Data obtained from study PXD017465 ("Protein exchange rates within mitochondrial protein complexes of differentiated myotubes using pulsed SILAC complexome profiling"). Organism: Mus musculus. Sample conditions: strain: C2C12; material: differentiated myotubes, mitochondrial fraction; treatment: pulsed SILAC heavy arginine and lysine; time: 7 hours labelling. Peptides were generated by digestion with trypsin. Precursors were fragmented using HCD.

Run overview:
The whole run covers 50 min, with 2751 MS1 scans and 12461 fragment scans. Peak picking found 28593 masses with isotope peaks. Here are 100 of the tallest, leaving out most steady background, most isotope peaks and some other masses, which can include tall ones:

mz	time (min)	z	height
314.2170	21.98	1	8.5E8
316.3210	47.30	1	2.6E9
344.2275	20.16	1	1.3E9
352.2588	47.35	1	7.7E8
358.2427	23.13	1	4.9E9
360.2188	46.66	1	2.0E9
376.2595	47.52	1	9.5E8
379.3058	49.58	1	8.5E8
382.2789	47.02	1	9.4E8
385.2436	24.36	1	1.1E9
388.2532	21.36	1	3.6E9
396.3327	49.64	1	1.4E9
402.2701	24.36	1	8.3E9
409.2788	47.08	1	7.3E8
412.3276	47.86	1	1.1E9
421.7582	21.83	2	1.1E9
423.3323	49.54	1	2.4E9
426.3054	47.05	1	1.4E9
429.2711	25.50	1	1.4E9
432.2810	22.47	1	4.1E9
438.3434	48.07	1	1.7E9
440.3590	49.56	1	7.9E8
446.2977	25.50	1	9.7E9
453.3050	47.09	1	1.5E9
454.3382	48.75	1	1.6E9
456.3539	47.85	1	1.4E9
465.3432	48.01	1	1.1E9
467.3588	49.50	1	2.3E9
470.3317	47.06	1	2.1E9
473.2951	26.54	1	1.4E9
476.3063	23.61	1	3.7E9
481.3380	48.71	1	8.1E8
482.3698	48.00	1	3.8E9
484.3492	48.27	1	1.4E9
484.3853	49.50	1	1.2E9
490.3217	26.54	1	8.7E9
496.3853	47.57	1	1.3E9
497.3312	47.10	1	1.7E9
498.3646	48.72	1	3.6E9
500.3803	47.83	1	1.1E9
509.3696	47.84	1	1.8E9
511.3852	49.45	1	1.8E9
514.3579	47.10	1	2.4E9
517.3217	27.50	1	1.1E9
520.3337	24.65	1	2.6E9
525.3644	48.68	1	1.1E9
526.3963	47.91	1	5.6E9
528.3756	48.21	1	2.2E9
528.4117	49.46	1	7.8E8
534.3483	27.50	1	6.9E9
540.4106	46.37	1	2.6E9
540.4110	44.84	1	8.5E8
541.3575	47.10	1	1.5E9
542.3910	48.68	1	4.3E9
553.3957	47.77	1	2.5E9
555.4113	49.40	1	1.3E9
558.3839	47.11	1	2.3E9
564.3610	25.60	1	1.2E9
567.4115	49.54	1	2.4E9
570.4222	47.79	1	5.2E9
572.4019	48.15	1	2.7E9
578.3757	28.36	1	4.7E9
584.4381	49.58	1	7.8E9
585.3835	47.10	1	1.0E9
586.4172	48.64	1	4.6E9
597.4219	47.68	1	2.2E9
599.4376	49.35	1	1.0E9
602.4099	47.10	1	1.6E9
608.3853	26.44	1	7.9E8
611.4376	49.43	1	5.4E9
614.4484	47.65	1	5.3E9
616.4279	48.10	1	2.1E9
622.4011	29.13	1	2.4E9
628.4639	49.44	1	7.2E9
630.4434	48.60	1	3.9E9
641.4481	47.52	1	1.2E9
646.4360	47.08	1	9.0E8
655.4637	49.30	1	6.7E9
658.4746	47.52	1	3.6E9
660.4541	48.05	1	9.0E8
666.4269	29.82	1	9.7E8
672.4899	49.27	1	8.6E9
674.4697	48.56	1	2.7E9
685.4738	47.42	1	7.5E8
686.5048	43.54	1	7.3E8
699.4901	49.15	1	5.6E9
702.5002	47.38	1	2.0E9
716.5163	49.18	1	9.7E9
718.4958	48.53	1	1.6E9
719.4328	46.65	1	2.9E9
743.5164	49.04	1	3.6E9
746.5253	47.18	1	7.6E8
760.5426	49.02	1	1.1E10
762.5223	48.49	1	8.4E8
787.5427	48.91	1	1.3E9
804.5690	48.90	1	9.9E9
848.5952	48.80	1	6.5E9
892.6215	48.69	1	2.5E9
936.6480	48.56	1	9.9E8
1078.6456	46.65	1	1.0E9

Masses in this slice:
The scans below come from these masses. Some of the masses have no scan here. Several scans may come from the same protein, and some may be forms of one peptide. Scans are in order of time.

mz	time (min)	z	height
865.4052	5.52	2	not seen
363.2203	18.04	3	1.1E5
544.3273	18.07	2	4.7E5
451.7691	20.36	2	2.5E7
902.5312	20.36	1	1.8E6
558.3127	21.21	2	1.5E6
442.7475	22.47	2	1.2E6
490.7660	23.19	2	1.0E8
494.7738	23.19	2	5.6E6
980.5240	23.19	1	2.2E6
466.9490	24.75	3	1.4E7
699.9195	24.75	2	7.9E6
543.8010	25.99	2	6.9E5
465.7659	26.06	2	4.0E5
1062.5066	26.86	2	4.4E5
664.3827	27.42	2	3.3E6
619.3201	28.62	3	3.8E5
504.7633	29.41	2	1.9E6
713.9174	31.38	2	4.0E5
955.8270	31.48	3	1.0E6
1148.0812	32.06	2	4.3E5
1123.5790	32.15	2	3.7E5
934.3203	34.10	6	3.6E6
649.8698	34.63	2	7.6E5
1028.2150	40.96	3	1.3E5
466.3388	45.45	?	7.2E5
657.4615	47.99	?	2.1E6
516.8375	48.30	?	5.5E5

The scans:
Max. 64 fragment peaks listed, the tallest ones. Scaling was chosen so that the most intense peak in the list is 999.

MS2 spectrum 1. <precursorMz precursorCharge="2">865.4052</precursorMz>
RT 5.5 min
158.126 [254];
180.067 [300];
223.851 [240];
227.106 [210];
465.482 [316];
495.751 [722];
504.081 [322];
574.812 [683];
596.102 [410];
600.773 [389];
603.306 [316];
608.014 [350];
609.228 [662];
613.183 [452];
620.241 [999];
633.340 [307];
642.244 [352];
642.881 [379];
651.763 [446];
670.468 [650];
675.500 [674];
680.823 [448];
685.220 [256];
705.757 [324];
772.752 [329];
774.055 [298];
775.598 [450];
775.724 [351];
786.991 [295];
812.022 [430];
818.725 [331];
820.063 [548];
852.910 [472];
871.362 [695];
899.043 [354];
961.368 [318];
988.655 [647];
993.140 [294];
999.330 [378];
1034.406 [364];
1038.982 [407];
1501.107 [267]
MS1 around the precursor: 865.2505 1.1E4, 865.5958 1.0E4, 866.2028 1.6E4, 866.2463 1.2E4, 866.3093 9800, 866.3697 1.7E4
Top hit: unknown

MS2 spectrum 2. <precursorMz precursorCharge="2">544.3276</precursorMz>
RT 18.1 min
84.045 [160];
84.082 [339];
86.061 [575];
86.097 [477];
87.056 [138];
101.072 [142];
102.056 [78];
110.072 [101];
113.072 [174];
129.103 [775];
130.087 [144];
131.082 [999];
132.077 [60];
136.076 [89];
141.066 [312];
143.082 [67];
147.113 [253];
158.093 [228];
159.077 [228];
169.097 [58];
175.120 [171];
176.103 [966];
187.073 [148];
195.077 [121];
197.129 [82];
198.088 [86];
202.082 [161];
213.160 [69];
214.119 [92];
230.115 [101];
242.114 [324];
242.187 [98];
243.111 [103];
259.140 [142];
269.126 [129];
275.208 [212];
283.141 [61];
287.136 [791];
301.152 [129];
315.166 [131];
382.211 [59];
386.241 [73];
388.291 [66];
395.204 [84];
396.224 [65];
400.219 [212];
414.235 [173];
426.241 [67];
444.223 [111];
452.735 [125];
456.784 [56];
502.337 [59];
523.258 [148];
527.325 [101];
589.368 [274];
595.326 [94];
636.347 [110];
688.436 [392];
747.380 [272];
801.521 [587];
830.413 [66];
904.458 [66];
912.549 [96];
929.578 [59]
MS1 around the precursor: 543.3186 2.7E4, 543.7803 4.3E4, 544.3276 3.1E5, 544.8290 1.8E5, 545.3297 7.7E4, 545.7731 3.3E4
Top hit: [Carbamidomethyl]-TQLVSNLKK (high)
Source protein: Aspartate aminotransferase, mitochondrial (Got2, P05202)
Annotated peaks: 84.05 Imm-Q-NH3 | 84.08 Imm-K-NH3 | 86.10 Imm-L/I | 87.06 Imm-N | 101.07 Imm-Q | 129.10 y_1-H2O | 130.09 y_1-NH3 | 131.08 a_1 | 147.11 y_1 | 159.08 b_1 | 202.08 internal SN | 213.16 internal LV | 242.19 internal LK | 259.14 a_2 | 269.13 b_2-H2O | 275.21 y_2 | 283.14 internal VSN-H2O | 287.14 b_2 | 301.15 internal VSN | 315.17 internal SNL | 382.21 b_3-H2O | 388.29 y_3 | 400.22 b_3 | 414.24 internal LVSN | 456.78 y_8-NH3^2 | 502.34 y_4 | 589.37 y_5 | 688.44 y_6 | 801.52 y_7 | 912.55 y_8-NH3 | 929.58 y_8

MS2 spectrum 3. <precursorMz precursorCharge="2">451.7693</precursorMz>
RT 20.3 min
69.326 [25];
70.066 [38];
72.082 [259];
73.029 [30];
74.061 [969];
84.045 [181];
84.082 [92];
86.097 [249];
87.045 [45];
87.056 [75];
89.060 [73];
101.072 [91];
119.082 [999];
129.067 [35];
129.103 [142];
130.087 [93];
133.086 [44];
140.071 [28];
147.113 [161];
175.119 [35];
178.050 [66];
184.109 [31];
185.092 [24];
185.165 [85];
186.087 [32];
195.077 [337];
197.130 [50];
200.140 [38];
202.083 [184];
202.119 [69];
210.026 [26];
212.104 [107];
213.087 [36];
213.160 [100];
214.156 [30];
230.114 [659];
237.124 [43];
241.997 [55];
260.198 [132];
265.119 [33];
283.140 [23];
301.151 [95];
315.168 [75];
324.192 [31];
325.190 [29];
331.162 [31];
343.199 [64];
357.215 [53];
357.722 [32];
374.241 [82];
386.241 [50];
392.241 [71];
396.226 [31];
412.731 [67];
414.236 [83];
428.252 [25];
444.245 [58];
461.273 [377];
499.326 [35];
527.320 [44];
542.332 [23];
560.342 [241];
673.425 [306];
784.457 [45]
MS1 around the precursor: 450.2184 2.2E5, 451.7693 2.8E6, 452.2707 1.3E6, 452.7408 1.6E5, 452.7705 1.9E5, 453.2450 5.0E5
Top hit: TQLVSNLK (very high)
Source protein: Aspartate aminotransferase, mitochondrial (Got2, P05202)
Annotated peaks: 72.08 Imm-V | 74.06 a_1 | 84.05 Imm-Q-NH3 | 84.08 Imm-K-NH3 | 86.10 Imm-L/I | 87.06 Imm-N | 101.07 Imm-Q | 129.10 y_1-H2O | 130.09 y_1-NH3 | 147.11 y_1 | 185.17 internal LV-CO | 202.08 internal SN | 202.12 a_2 | 212.10 b_2-H2O | 213.09 b_2-NH3 | 213.16 internal LV | 230.11 b_2 | 260.20 y_2 | 283.14 internal VSN-H2O | 301.15 internal VSN | 315.17 internal SNL | 325.19 b_3-H2O | 343.20 b_3 | 357.22 y_3-NH3 | 374.24 y_3 | 392.24 y_7-H2O^2 | 414.24 internal LVSN | 428.25 internal QLVS | 444.25 y_4-NH3 | 461.27 y_4 | 542.33 y_5-H2O | 560.34 y_5 | 673.43 y_6 | 784.46 y_7-NH3

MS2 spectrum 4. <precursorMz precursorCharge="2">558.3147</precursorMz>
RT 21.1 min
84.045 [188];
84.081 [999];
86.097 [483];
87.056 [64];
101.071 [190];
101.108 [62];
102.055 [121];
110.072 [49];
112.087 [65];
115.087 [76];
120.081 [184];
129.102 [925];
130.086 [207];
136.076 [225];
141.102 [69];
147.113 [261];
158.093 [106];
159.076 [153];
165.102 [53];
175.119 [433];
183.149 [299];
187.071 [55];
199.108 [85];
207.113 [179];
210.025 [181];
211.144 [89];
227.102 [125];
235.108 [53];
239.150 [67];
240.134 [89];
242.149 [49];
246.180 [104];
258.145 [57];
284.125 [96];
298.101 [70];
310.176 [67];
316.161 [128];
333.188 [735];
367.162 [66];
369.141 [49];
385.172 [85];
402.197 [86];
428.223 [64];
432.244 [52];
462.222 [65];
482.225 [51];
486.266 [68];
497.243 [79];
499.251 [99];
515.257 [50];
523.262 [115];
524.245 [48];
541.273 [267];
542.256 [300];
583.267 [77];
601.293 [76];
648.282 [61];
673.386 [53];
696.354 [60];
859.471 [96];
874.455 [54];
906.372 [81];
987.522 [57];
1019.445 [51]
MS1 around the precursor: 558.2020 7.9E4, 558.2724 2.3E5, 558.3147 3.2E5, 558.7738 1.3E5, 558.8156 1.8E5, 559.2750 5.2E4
Top hit: KQWLQE[Carbamidomethyl]VK (moderate)
Source protein: Aspartate aminotransferase, mitochondrial (Got2, P05202), if the peptide is right
Annotated peaks: 84.05 Imm-Q-NH3 | 84.08 Imm-K-NH3 | 86.10 Imm-L/I | 101.07 Imm-Q | 101.11 a_1 | 129.10 y_1-H2O | 130.09 y_1-NH3 | 147.11 y_1 | 239.15 b_2-H2O | 240.13 b_2-NH3 | 246.18 y_2 | 432.24 y_3 | 673.39 y_5 | 859.47 y_6 | 987.52 y_7

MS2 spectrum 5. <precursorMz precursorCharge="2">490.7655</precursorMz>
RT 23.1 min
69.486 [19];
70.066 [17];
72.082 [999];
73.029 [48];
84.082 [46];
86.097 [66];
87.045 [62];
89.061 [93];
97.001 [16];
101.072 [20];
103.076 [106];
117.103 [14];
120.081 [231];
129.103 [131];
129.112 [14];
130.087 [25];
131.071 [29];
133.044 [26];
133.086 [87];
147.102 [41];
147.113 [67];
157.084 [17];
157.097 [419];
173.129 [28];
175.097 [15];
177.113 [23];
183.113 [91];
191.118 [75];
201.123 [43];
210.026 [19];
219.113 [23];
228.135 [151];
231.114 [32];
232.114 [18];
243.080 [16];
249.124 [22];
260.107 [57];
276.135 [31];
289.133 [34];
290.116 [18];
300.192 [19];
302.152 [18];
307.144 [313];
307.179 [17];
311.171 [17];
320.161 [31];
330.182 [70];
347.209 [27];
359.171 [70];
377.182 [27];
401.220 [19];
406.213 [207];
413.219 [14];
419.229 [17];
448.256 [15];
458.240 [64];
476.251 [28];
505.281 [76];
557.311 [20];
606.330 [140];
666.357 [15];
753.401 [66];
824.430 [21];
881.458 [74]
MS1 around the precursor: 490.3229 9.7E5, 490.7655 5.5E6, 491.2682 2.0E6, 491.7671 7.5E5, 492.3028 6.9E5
Top hit: VGAFTVVC[Carbamidomethyl]K (very high)
Source protein: Aspartate aminotransferase, mitochondrial (Got2, P05202)
Annotated peaks: 72.08 Imm-V | 84.08 Imm-K-NH3 | 120.08 Imm-F | 129.10 a_2 | 130.09 y_1-NH3 | 133.04 Imm-C(cam) | 147.11 y_1 | 157.10 b_2 | 173.13 internal TV-CO | 183.11 internal TV-H2O | 191.12 internal AF-CO | 201.12 internal TV | 219.11 internal AF | 228.14 b_3 | 231.11 internal FT-H2O | 232.11 internal VC[Carbamidomethyl]-CO | 249.12 internal FT | 260.11 internal VC[Carbamidomethyl] | 276.14 internal GAF | 289.13 y_2-H2O | 290.12 y_2-NH3 | 300.19 internal TVV | 302.15 internal AFT-H2O | 307.14 y_2 | 320.16 internal AFT | 377.18 internal GAFT | 406.21 y_3 | 419.23 internal AFTV | 448.26 a_5 | 458.24 b_5-H2O | 476.25 b_5 | 505.28 y_4 | 557.31 b_6-H2O | 606.33 y_5 | 753.40 y_6 | 824.43 y_7 | 881.46 y_8

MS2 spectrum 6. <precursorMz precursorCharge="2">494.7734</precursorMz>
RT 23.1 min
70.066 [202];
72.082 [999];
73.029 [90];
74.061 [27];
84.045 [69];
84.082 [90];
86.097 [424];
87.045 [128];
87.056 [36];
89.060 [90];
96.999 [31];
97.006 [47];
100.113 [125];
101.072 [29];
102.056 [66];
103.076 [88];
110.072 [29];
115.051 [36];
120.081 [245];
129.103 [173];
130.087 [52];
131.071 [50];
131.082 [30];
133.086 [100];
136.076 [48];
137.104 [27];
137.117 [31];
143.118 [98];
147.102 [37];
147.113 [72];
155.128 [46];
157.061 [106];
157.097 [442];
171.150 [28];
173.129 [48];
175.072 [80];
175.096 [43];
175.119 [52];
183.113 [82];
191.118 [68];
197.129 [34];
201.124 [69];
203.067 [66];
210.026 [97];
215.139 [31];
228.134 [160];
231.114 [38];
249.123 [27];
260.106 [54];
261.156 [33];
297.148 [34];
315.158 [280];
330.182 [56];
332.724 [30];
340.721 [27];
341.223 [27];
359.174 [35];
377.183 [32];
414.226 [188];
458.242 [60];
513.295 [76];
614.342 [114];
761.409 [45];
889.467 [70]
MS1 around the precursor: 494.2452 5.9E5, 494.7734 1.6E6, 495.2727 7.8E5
Against scan 5, the neutral mass is about 8.02 Da heavier. The peaks in common include that scan's b_2 and b_3. Moved by the same mass: that scan's y_1 to 155.13, y_2 to 315.16, y_3 to 414.23, y_4 to 513.30, y_5 to 614.34.
Top hit: VGAFTVVC[Carbamidomethyl]K[Label:13C(6)15N(2)] (very high)
Source protein: Aspartate aminotransferase, mitochondrial (Got2, P05202)
Annotated peaks: 72.08 Imm-V | 74.06 Imm-T | 120.08 Imm-F | 129.10 a_2 | 137.12 y_1-H2O | 155.13 y_1 | 157.10 b_2 | 173.13 internal TV-CO | 183.11 internal TV-H2O | 201.12 internal TV | 228.13 b_3 | 231.11 internal FT-H2O | 249.12 internal FT | 260.11 internal VC[Carbamidomethyl] | 297.15 y_2-H2O | 315.16 y_2 | 359.17 internal VVC[Carbamidomethyl] | 377.18 internal GAFT | 414.23 y_3 | 458.24 b_5-H2O | 513.30 y_4 | 614.34 y_5 | 761.41 y_6 | 889.47 y_8

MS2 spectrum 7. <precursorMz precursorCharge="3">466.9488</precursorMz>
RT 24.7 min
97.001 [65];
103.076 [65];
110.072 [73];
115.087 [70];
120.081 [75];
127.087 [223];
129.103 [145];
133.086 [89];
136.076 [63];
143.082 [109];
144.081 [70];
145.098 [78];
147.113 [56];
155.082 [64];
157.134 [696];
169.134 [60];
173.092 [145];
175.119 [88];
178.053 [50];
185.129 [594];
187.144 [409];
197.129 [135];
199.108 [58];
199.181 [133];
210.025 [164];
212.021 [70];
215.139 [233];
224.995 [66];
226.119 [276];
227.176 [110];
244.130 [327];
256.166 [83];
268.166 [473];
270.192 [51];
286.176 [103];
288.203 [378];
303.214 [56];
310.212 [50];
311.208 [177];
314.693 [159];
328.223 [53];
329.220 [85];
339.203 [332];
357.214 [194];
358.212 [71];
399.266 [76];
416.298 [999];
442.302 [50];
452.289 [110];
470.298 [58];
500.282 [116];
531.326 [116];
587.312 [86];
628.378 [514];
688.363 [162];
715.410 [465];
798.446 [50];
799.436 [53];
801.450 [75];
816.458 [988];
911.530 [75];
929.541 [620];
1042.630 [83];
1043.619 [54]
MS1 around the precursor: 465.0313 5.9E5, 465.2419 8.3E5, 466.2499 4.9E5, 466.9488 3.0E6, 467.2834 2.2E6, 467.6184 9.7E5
Top hit: IAATILTSPDLRK (very high)
Source protein: Aspartate aminotransferase, mitochondrial (Got2, P05202)
Annotated peaks: 115.09 internal AA-CO | 129.10 y_1-H2O | 143.08 internal AA | 145.10 internal AT-CO | 147.11 y_1 | 155.08 internal AT-H2O | 157.13 a_2 | 173.09 internal AT | 185.13 b_2 | 187.14 internal TI-CO | 197.13 internal TI-H2O | 199.18 internal IL-CO | 215.14 internal TI | 226.12 internal AAT-H2O | 227.18 internal IL | 244.13 internal AAT | 256.17 b_3 | 268.17 internal ATI-H2O | 270.19 internal LR | 286.18 internal ATI | 303.21 y_2 | 310.21 internal TIL-H2O | 314.69 y_5^2 | 328.22 internal TIL | 329.22 a_4 | 339.20 b_4-H2O | 357.21 b_4 | 358.21 y_6^2 | 416.30 y_3 | 442.30 a_5 | 452.29 b_5-H2O | 470.30 b_5 | 531.33 y_4 | 628.38 y_5 | 715.41 y_6 | 798.45 y_7-H2O | 799.44 y_7-NH3 | 816.46 y_7 | 911.53 y_8-H2O | 929.54 y_8 | 1042.63 y_9

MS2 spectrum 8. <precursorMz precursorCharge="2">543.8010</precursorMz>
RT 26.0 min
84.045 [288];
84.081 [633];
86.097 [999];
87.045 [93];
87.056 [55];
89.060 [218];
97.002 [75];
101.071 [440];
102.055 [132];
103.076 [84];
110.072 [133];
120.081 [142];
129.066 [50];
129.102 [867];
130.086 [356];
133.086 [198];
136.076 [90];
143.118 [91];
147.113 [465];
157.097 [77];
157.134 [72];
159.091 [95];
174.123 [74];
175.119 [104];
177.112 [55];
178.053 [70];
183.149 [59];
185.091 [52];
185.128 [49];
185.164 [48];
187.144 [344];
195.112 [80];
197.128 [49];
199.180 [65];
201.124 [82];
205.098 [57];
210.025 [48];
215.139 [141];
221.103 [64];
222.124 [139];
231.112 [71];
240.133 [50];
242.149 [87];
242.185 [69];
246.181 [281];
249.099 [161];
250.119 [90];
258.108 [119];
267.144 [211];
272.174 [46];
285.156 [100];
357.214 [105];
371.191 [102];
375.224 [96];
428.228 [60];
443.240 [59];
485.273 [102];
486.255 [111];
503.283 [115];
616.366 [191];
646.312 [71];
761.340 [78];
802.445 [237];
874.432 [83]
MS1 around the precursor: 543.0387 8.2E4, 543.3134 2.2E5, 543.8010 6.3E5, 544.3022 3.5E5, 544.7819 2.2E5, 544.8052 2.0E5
Top hit: [Formyl]-KQWLQEVK (moderate) or K[Formyl]QWLQEVK (very low)
Source protein: Aspartate aminotransferase, mitochondrial (Got2, P05202)
Annotated peaks (best match): 84.05 Imm-E-H2O | 84.08 Imm-K-NH3 | 86.10 Imm-L/I | 101.07 Imm-Q | 102.06 Imm-E | 129.10 a_1 | 130.09 y_1-NH3 | 147.11 y_1 | 157.10 b_1 | 159.09 Imm-W | 242.15 internal LQ | 246.18 y_2 | 258.11 internal QE | 267.14 b_2-H2O | 285.16 b_2 | 357.21 y_3-H2O | 371.19 internal LQE | 375.22 y_3 | 428.23 internal QWL | 443.24 a_3 | 485.27 y_4-H2O | 486.26 y_4-NH3 | 503.28 y_4 | 616.37 y_5 | 802.45 y_6

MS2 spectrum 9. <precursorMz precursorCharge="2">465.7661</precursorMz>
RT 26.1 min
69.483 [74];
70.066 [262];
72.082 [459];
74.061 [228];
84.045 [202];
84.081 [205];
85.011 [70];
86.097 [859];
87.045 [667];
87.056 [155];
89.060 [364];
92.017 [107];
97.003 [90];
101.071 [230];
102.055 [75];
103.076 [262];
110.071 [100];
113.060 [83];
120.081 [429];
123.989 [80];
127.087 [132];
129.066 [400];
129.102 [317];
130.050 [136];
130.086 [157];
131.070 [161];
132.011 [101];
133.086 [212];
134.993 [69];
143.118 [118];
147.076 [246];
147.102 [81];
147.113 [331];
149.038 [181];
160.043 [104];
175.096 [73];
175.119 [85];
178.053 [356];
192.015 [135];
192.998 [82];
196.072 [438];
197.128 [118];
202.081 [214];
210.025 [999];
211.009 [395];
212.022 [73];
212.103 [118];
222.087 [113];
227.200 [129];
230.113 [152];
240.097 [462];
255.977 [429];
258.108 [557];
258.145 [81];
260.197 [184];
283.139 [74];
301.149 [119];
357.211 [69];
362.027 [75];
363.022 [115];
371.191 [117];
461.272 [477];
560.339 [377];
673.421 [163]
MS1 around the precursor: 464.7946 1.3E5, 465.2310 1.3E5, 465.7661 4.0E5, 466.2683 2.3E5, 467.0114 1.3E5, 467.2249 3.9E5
Relative to scan 3, this peptide measures about 27.99 Da heavier. The peaks in common include that scan's y_1, y_2, y_4, y_5 and y_6. Moved by the same mass: that scan's b_2 to 258.11, b_3 to 371.19.
Top hit: [Formyl]-TQLVSNLK (high)
Source protein: Aspartate aminotransferase, mitochondrial (Got2, P05202)
Annotated peaks: 72.08 Imm-V | 74.06 Imm-T | 84.05 Imm-Q-NH3 | 84.08 Imm-K-NH3 | 86.10 Imm-L/I | 87.06 Imm-N | 101.07 Imm-Q | 102.06 a_1 | 129.10 y_1-H2O | 130.05 b_1 | 130.09 y_1-NH3 | 147.11 y_1 | 230.11 a_2 | 240.10 b_2-H2O | 258.11 b_2 | 260.20 y_2 | 283.14 internal VSN-H2O | 301.15 internal VSN | 357.21 y_3-NH3 | 371.19 b_3 | 461.27 y_4 | 560.34 y_5 | 673.42 y_6

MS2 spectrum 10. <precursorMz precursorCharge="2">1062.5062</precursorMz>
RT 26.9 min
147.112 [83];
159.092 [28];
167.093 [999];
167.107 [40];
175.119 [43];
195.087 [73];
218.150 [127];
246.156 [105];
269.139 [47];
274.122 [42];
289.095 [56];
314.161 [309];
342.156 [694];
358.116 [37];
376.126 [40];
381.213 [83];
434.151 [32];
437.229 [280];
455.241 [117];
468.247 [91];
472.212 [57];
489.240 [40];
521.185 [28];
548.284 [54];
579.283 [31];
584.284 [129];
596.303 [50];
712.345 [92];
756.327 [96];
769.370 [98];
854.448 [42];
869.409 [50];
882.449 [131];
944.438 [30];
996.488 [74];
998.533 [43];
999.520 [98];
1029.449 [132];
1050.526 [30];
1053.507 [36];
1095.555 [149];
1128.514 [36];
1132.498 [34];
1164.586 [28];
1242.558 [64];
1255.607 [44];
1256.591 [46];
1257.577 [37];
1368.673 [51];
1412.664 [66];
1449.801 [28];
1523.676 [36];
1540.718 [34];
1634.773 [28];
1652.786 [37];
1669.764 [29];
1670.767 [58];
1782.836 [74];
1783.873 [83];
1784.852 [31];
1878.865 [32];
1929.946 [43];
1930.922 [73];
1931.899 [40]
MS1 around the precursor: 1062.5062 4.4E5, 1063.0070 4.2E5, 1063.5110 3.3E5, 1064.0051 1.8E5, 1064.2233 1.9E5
Top hit: H[Carbamidomethyl]FIEQGINVC[Carbamidomethyl]LC[Carbamidomethyl]QSYAK (moderate) or [Carbamidomethyl]-HFIEQGINVC[Carbamidomethyl]LC[Carbamidomethyl]QSYAK (very low)
Source protein: Aspartate aminotransferase, mitochondrial (Got2, P05202)
Annotated peaks (best match): 147.11 y_1 | 167.09 a_1 | 218.15 y_2 | 274.12 internal C[Carbamidomethyl]L | 289.10 internal C[Carbamidomethyl]Q | 314.16 a_2 | 342.16 b_2 | 358.12 internal C[Carbamidomethyl]QS-H2O | 376.13 internal C[Carbamidomethyl]QS | 381.21 y_3 | 434.15 internal C[Carbamidomethyl]LC[Carbamidomethyl] | 437.23 b_3-H2O | 455.24 b_3 | 468.25 y_4 | 548.28 b_9^2 | 579.28 y_5-NH3 | 584.28 b_4 | 596.30 y_5 | 712.35 b_5 | 756.33 y_6 | 769.37 b_6 | 854.45 a_7 | 869.41 y_7 | 882.45 b_7 | 996.49 b_8 | 1029.45 y_8 | 1053.51 p-H2O^2 | 1095.56 b_9 | 1128.51 y_9 | 1242.56 y_10 | 1368.67 b_11 | 1412.66 y_12 | 1523.68 y_13-NH3 | 1540.72 y_13 | 1669.76 y_14 | 1670.77 y_14 13C | 1782.84 y_15 | 1929.95 y_16

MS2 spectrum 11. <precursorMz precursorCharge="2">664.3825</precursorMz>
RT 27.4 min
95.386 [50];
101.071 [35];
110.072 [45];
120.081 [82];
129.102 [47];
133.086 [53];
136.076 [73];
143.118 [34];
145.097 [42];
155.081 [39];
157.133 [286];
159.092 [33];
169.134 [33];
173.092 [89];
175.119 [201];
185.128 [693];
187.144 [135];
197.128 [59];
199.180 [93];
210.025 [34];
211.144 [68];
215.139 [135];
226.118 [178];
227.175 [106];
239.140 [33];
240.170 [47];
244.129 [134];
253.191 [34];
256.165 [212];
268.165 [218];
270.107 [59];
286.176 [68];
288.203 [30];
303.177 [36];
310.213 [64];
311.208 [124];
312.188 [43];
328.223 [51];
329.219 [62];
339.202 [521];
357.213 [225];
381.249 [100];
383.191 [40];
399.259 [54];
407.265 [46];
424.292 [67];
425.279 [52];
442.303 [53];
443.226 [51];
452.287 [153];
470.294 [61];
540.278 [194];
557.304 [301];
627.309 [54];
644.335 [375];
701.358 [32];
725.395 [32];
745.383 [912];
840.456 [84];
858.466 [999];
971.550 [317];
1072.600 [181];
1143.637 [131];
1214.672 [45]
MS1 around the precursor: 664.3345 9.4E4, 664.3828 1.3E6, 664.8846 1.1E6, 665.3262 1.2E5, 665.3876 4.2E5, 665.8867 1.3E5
Relative to scan 7, this peptide measures about 71.07 Da lighter. The peaks in common include scan 7's b_2, b_3, b_4 and b_5. Moved by the same mass: that scan's y_5 to 557.30 (y_4 here), y_6 to 644.34 (y_5 here), y_7 to 745.38 (y_6 here), y_8 to 858.47 (y_7 here), y_9 to 971.55 (y_8 here).
Top hit: IAATILTSPD[Carbamidomethyl]LR (moderate)
Source protein: Aspartate aminotransferase, mitochondrial (Got2, P05202), if the peptide is right
Annotated peaks: 145.10 internal AT-CO | 155.08 internal AT-H2O | 157.13 a_2 | 173.09 internal AT | 175.12 y_1 | 185.13 b_2 | 187.14 internal TI-CO | 197.13 internal TI-H2O | 199.18 internal IL-CO | 215.14 internal TI | 226.12 internal AAT-H2O | 227.18 internal IL | 244.13 internal AAT | 256.17 b_3 | 268.17 internal ATI-H2O | 270.11 internal PD[Carbamidomethyl] | 286.18 internal ATI | 288.20 y_2 | 310.21 internal TIL-H2O | 328.22 internal TIL | 329.22 a_4 | 339.20 b_4-H2O | 357.21 b_4 | 383.19 internal PD[Carbamidomethyl]L | 399.26 internal ATIL | 442.30 a_5 | 443.23 y_3-NH3 | 452.29 b_5-H2O | 470.29 b_5 | 540.28 y_4-NH3 | 557.30 y_4 | 627.31 y_5-NH3 | 644.34 y_5 | 745.38 y_6 | 840.46 y_7-H2O | 858.47 y_7 | 971.55 y_8 | 1072.60 y_9 | 1143.64 y_10 | 1214.67 y_11

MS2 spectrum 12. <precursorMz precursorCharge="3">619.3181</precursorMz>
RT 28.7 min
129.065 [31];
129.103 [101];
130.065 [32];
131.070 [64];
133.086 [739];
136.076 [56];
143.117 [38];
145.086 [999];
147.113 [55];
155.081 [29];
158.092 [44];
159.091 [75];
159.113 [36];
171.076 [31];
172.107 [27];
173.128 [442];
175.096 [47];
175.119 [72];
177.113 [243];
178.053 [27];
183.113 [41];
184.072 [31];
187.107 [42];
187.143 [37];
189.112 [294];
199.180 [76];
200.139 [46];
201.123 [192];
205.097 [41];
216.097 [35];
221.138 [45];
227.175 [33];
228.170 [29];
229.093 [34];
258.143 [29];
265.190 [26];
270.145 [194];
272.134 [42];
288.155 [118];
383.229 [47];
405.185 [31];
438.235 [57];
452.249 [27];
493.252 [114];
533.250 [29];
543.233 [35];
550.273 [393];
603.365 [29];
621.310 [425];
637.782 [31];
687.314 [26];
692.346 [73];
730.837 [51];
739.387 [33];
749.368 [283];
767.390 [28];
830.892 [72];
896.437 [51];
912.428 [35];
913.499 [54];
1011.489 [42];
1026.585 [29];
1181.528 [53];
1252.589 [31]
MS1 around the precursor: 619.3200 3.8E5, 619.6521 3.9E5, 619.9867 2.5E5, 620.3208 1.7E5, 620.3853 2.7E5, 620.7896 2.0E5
Top hit: unassigned

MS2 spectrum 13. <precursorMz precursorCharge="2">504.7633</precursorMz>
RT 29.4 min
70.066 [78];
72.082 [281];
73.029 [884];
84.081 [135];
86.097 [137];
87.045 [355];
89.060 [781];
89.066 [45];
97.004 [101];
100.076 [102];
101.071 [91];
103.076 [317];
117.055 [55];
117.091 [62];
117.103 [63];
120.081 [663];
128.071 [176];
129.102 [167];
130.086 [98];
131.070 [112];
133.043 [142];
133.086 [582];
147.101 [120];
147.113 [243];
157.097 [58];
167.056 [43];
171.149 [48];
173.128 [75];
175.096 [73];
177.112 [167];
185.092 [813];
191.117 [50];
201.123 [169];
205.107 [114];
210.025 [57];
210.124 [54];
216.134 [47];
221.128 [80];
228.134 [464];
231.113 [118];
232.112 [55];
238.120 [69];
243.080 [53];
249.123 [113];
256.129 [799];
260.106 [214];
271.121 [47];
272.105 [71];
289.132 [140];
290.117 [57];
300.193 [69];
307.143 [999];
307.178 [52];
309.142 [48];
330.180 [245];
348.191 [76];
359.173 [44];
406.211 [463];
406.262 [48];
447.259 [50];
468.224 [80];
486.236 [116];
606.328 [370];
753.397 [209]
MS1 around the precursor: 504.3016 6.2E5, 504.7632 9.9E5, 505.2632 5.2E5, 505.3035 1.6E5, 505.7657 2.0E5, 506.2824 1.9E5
Compared with scan 5, the neutral mass is about 28.00 Da heavier. The peaks in common include that scan's y_1, y_2, y_3, y_5 and y_6. Moved by the same mass: that scan's b_2 to 185.09, b_3 to 256.13.
Top hit: [Formyl]-VGAFTVVC[Carbamidomethyl]K (high)
Source protein: Aspartate aminotransferase, mitochondrial (Got2, P05202)
Annotated peaks: 72.08 Imm-V | 84.08 Imm-K-NH3 | 100.08 a_1 | 120.08 Imm-F | 128.07 b_1 | 129.10 y_1-H2O | 130.09 y_1-NH3 | 133.04 Imm-C(cam) | 147.11 y_1 | 157.10 a_2 | 173.13 internal TV-CO | 185.09 b_2 | 201.12 internal TV | 221.13 internal FT-CO | 228.13 a_3 | 231.11 internal FT-H2O | 232.11 internal VC[Carbamidomethyl]-CO | 238.12 b_3-H2O | 249.12 internal FT | 256.13 b_3 | 260.11 internal VC[Carbamidomethyl] | 289.13 y_2-H2O | 290.12 y_2-NH3 | 300.19 internal TVV | 307.14 y_2 | 330.18 internal FTV-H2O | 348.19 internal FTV | 359.17 internal VVC[Carbamidomethyl] | 406.21 y_3 | 447.26 internal FTVV | 486.24 b_5-H2O | 606.33 y_5 | 753.40 y_6

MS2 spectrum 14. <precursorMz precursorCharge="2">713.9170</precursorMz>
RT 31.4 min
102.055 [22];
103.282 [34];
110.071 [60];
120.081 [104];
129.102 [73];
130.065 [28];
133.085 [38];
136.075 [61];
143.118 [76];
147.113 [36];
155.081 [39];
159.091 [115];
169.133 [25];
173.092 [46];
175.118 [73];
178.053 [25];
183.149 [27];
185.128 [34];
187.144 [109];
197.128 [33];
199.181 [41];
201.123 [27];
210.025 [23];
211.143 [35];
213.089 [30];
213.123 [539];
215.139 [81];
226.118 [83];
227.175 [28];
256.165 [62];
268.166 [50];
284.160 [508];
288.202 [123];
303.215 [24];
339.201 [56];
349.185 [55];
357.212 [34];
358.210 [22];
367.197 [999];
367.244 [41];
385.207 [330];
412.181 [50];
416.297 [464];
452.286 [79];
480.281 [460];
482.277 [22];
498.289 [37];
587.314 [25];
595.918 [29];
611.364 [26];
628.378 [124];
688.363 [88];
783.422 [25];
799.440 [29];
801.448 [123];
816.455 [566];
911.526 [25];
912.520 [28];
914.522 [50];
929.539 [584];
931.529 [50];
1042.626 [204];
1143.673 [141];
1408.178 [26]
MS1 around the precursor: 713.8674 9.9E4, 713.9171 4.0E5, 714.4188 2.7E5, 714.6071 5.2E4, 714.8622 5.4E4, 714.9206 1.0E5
Against scan 7, the neutral mass is about 27.99 Da heavier. The peaks in common include that scan's y_1, y_2, y_3, y_5, y_6^2, y_7, y_8 and y_9. Shifted by that mass: that scan's b_2 to 213.12, b_3 to 284.16, b_4 to 385.21, b_5 to 498.29.
Top hit: [Formyl]-IAATILTSPDLRK (high)
Source protein: Aspartate aminotransferase, mitochondrial (Got2, P05202)
Annotated peaks: 129.10 y_1-H2O | 147.11 y_1 | 155.08 internal AT-H2O | 173.09 internal AT | 185.13 a_2 | 187.14 internal TI-CO | 197.13 internal TI-H2O | 199.18 internal IL-CO | 213.09 internal PD | 213.12 b_2 | 215.14 internal TI | 227.18 internal IL | 256.17 a_3 | 284.16 b_3 | 303.22 y_2 | 357.21 a_4 | 358.21 y_6^2 | 367.20 b_4-H2O | 385.21 b_4 | 416.30 y_3 | 480.28 b_5-H2O | 498.29 b_5 | 628.38 y_5 | 816.46 y_7 | 911.53 y_8-H2O | 912.52 y_8-NH3 | 929.54 y_8 | 1042.63 y_9 | 1143.67 y_10

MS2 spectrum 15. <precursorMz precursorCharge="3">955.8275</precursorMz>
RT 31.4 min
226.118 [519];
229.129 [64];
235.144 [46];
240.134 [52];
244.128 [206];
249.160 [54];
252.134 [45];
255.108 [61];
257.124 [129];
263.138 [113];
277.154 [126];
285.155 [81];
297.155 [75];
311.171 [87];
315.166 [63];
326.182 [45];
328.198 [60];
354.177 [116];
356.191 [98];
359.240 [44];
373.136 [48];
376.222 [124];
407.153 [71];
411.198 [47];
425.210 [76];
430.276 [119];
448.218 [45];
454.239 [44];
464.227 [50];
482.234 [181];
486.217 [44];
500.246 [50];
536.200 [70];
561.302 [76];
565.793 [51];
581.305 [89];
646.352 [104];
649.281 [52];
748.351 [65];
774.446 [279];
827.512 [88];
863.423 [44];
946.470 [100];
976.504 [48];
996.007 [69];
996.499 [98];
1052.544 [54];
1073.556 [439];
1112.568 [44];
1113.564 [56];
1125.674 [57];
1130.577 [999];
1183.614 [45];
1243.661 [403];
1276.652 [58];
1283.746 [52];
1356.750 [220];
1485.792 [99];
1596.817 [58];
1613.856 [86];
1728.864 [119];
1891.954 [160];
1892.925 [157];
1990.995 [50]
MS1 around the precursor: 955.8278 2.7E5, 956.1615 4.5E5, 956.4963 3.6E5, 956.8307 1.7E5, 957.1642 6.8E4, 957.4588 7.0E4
Top hit: GSVAGGAVYLVYDQELLGPSDKSEAALR (very high)
Source protein: MICOS complex subunit MIC13 (Micos13, Q8R404)
Annotated peaks: 226.12 b_3-H2O | 235.14 internal VY-CO | 244.13 b_3 | 249.16 internal YL-CO | 257.12 internal AGGA | 263.14 internal VY | 277.15 internal YL | 285.16 internal VAGG | 297.16 b_4-H2O | 315.17 b_4 | 354.18 b_5-H2O | 359.24 y_3 | 373.14 internal DQE | 376.22 internal VYL | 407.15 internal YDQ | 411.20 b_6-H2O | 430.28 y_4 | 482.23 b_7-H2O | 486.22 internal DQEL | 500.25 b_7 | 536.20 internal YDQE | 565.79 y_11^2 | 581.31 b_8-H2O | 646.35 y_6 | 774.45 y_7 | 946.47 y_17^2 | 976.50 y_9 | 996.01 y_18^2 | 1052.54 y_19^2 | 1073.56 y_10 | 1112.57 y_11-H2O | 1113.56 y_11-H2O 13C | 1130.58 y_11 | 1183.61 y_21^2 | 1243.66 y_12 | 1356.75 y_13 | 1485.79 y_14 | 1596.82 y_15-NH3 | 1613.86 y_15 | 1728.86 y_16 | 1891.95 y_17 | 1991.00 y_18

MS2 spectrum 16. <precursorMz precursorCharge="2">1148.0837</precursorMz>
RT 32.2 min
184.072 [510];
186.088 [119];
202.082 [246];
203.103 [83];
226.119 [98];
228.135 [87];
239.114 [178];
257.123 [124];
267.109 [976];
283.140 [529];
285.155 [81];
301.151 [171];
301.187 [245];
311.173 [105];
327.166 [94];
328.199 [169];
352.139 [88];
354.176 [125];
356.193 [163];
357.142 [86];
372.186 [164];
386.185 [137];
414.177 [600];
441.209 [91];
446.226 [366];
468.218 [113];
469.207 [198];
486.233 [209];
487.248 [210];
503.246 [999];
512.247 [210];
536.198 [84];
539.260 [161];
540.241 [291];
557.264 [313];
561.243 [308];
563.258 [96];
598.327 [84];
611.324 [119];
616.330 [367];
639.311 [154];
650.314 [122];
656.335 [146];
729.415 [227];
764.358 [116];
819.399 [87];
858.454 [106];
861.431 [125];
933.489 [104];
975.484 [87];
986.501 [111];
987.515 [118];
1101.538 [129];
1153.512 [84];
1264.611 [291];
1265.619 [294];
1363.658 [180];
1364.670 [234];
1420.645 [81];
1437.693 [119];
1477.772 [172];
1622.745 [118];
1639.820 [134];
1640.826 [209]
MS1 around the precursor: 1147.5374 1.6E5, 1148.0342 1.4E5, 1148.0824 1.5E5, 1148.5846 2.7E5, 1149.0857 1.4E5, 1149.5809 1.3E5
Top hit: [Carbamidomethyl]-GSVAGGAVYLVYDQELLGPSDK (low)
Source protein: MICOS complex subunit MIC13 (Micos13, Q8R404), if the peptide is right
Annotated peaks: 184.07 b_2-H2O | 186.09 internal AGG | 202.08 b_2 | 228.14 internal VAG | 257.12 internal AGGA | 283.14 b_3-H2O | 285.16 internal VAGG | 301.15 b_3 | 354.18 b_4-H2O | 357.14 internal GPSD | 372.19 b_4 | 446.23 y_4 | 468.22 b_6-H2O | 486.23 b_6 | 503.25 y_5 | 536.20 internal YDQE | 539.26 b_7-H2O | 557.26 b_7 | 598.33 y_6-H2O | 616.33 y_6 | 656.34 b_8 | 729.42 y_7 | 819.40 b_9 | 858.45 y_8 | 861.43 y_15-NH3^2 | 986.50 y_9 | 1101.54 y_10 | 1264.61 y_11 | 1265.62 y_11 13C | 1363.66 y_12 | 1364.67 y_12 13C | 1437.69 b_14 | 1639.82 y_14 | 1640.83 y_14 13C

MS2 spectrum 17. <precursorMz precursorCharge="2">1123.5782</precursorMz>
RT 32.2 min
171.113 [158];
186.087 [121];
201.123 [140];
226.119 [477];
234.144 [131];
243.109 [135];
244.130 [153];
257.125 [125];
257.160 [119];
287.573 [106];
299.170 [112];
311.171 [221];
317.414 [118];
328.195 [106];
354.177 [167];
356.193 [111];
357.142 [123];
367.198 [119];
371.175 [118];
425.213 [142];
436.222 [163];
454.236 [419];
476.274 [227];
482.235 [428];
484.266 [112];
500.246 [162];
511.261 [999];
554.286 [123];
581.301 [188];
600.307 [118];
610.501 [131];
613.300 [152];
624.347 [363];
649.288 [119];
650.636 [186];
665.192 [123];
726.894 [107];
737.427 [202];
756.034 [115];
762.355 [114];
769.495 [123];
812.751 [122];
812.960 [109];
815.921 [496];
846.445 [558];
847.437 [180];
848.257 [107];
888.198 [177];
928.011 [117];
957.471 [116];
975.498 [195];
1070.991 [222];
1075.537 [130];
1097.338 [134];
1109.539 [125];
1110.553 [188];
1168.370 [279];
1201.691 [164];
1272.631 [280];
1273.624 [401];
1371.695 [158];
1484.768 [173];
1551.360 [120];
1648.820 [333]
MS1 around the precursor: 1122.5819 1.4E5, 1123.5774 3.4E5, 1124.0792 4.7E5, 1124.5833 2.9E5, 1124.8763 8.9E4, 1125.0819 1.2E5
Relative to scan 15, this peptide measures about 619.32 Da lighter. The peaks in common include that scan's b_3 and b_7. Moved by the same mass: scan 15's y_10 to 454.24 (y_4 here), y_11 to 511.26 (y_5 here), y_12 to 624.35 (y_6 here), y_13 to 737.43 (y_7 here), y_16 to 1109.54 (y_10 here).
Top hit: GSVAGGAVYLVYDQELLGPSDK[Label:13C(6)15N(2)] (high)
Source protein: MICOS complex subunit MIC13 (Micos13, Q8R404)
Annotated peaks: 186.09 internal AGG | 226.12 b_3-H2O | 244.13 b_3 | 257.13 internal AGGA | 354.18 b_5-H2O | 357.14 internal GPSD | 436.22 y_4-H2O | 454.24 y_4 | 482.24 b_7-H2O | 500.25 b_7 | 511.26 y_5 | 581.30 b_8-H2O | 624.35 y_6 | 737.43 y_7 | 815.92 y_14-NH3^2 | 1109.54 y_10 | 1272.63 y_11 | 1273.62 y_11 13C | 1371.70 y_12 | 1484.77 y_13

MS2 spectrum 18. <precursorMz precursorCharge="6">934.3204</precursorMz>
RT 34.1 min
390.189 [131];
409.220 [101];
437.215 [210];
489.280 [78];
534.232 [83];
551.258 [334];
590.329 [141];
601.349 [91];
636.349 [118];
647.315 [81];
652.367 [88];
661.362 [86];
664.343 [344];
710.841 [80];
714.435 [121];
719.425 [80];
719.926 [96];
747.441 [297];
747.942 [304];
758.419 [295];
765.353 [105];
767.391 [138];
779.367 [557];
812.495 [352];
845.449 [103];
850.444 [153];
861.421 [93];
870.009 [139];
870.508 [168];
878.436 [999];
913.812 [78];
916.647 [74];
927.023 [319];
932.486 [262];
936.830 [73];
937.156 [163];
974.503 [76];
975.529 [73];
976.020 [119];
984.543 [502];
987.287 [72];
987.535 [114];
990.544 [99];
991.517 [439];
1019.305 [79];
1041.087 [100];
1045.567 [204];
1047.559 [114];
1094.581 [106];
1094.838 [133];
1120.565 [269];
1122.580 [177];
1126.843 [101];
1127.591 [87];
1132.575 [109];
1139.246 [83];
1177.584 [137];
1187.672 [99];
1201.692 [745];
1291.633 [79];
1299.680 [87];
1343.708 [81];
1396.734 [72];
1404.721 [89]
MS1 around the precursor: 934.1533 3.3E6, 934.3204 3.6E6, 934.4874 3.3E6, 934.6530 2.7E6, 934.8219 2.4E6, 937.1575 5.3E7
Top hit: no confident match

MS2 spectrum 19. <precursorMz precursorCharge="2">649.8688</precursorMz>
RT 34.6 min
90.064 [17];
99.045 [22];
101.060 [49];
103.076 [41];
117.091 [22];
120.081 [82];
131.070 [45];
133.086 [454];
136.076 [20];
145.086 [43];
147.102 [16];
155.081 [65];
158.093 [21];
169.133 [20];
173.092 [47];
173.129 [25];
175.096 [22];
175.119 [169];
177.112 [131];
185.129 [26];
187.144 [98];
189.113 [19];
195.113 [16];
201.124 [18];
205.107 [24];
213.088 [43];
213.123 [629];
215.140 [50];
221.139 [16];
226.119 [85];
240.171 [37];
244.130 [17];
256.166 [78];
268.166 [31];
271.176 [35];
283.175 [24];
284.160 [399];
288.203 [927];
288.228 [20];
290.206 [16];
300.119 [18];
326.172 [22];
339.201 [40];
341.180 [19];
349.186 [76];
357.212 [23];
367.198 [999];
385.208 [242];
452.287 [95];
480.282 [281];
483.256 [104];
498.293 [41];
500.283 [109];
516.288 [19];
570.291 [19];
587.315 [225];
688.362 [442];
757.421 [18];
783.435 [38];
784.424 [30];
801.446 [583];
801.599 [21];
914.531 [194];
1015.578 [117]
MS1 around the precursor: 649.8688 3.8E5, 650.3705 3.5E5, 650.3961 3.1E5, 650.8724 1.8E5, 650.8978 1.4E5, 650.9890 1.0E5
Compared with scan 14, this peptide measures about 128.10 Da lighter. The peaks in common include that scan's b_2, b_3, b_4 and b_5. Shifted by that mass: that scan's y_2 to 175.12 (y_1 here), y_3 to 288.20 (y_2 here), y_5 to 500.28 (y_4 here), y_7 to 688.36 (y_6 here), y_8 to 801.45 (y_7 here).
Top hit: [Formyl]-IAATILTSPDLR (high)
Source protein: Aspartate aminotransferase, mitochondrial (Got2, P05202)
Annotated peaks: 155.08 internal AT-H2O | 158.09 y_1-NH3 | 173.09 internal AT | 175.12 y_1 | 185.13 a_2 | 187.14 internal TI-CO | 195.11 b_2-H2O | 213.09 internal PD | 213.12 b_2 | 215.14 internal TI | 226.12 internal AAT-H2O | 244.13 internal AAT | 256.17 a_3 | 271.18 y_2-NH3 | 284.16 b_3 | 288.20 y_2 | 300.12 internal SPD | 326.17 internal PDL | 357.21 a_4 | 367.20 b_4-H2O | 385.21 b_4 | 480.28 b_5-H2O | 483.26 y_4-NH3 | 498.29 b_5 | 500.28 y_4 | 570.29 y_5-NH3 | 587.32 y_5 | 688.36 y_6 | 783.44 y_7-H2O | 784.42 y_7-NH3 | 801.45 y_7 | 914.53 y_8 | 1015.58 y_9

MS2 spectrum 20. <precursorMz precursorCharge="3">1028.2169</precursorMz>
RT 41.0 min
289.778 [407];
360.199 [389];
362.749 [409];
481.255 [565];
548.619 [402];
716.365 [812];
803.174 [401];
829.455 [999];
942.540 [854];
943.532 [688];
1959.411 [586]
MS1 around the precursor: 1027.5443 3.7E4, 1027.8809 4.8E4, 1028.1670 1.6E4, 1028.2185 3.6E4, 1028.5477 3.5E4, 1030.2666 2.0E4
Top hit: M[Oxidation]VILQDLLPALIR[Label:13C(6)15N(4)]ASDSSWK[Label:13C(6)15N(2)]GQLNEDK[Label:13C(6)15N(2)] (low)
Source protein: TRAF3-interacting JNK-activating modulator (Traf3ip3, Q8C0G2), if the peptide is right
Annotated peaks: 360.20 b_3 | 716.37 b_6 | 829.46 b_7 | 942.54 b_8

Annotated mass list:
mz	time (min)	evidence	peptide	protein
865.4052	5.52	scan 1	unknown	-
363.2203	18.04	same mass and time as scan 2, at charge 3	[Carbamidomethyl]-TQLVSNLKK	Got2
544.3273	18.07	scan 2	[Carbamidomethyl]-TQLVSNLKK	Got2
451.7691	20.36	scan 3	TQLVSNLK	Got2
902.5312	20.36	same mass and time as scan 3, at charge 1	TQLVSNLK	Got2
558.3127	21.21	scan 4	KQWLQE[Carbamidomethyl]VK (uncertain)	Got2, if the peptide is right
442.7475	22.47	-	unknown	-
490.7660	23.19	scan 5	VGAFTVVC[Carbamidomethyl]K	Got2
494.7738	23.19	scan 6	VGAFTVVC[Carbamidomethyl]K[Label:13C(6)15N(2)]	Got2
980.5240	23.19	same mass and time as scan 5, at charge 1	VGAFTVVC[Carbamidomethyl]K	Got2
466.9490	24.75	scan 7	IAATILTSPDLRK	Got2
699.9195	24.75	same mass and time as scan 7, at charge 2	IAATILTSPDLRK	Got2
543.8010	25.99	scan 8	[Formyl]-KQWLQEVK (site uncertain)	Got2
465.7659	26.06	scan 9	[Formyl]-TQLVSNLK	Got2
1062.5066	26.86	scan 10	H[Carbamidomethyl]FIEQGINVC[Carbamidomethyl]LC[Carbamidomethyl]QSYAK (site uncertain)	Got2
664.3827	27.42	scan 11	IAATILTSPD[Carbamidomethyl]LR (uncertain)	Got2, if the peptide is right
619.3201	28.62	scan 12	unknown	-
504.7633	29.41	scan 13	[Formyl]-VGAFTVVC[Carbamidomethyl]K	Got2
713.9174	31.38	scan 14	[Formyl]-IAATILTSPDLRK	Got2
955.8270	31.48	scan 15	GSVAGGAVYLVYDQELLGPSDKSEAALR	Micos13
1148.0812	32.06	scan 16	[Carbamidomethyl]-GSVAGGAVYLVYDQELLGPSDK (uncertain)	Micos13, if the peptide is right
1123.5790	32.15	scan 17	GSVAGGAVYLVYDQELLGPSDK[Label:13C(6)15N(2)]	Micos13
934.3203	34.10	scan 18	unknown	-
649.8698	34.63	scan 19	[Formyl]-IAATILTSPDLR	Got2
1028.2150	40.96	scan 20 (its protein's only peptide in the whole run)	M[Oxidation]VILQDLLPALIR[Label:13C(6)15N(4)]ASDSSWK[Label:13C(6)15N(2)]GQLNEDK[Label:13C(6)15N(2)] (uncertain)	Traf3ip3, if the peptide is right (rests on one peptide)
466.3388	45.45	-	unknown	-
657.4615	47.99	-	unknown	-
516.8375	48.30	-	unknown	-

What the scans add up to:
- Scans 2, 3, 5, 6, 7, 8, 9, 10, 13, 14 and 19: 7 peptides of Aspartate aminotransferase, mitochondrial (Got2, P05202). These scans cover residues 263-279, 288-296, 326-345 and 356-364 of its 430 residues. Scans 4 and 11 may belong here too.
- Scans 15 and 17: 2 peptides of MICOS complex subunit MIC13 (Micos13, Q8R404). These scans cover residues 15-42 of its 119 residues. Scan 16 may belong here too.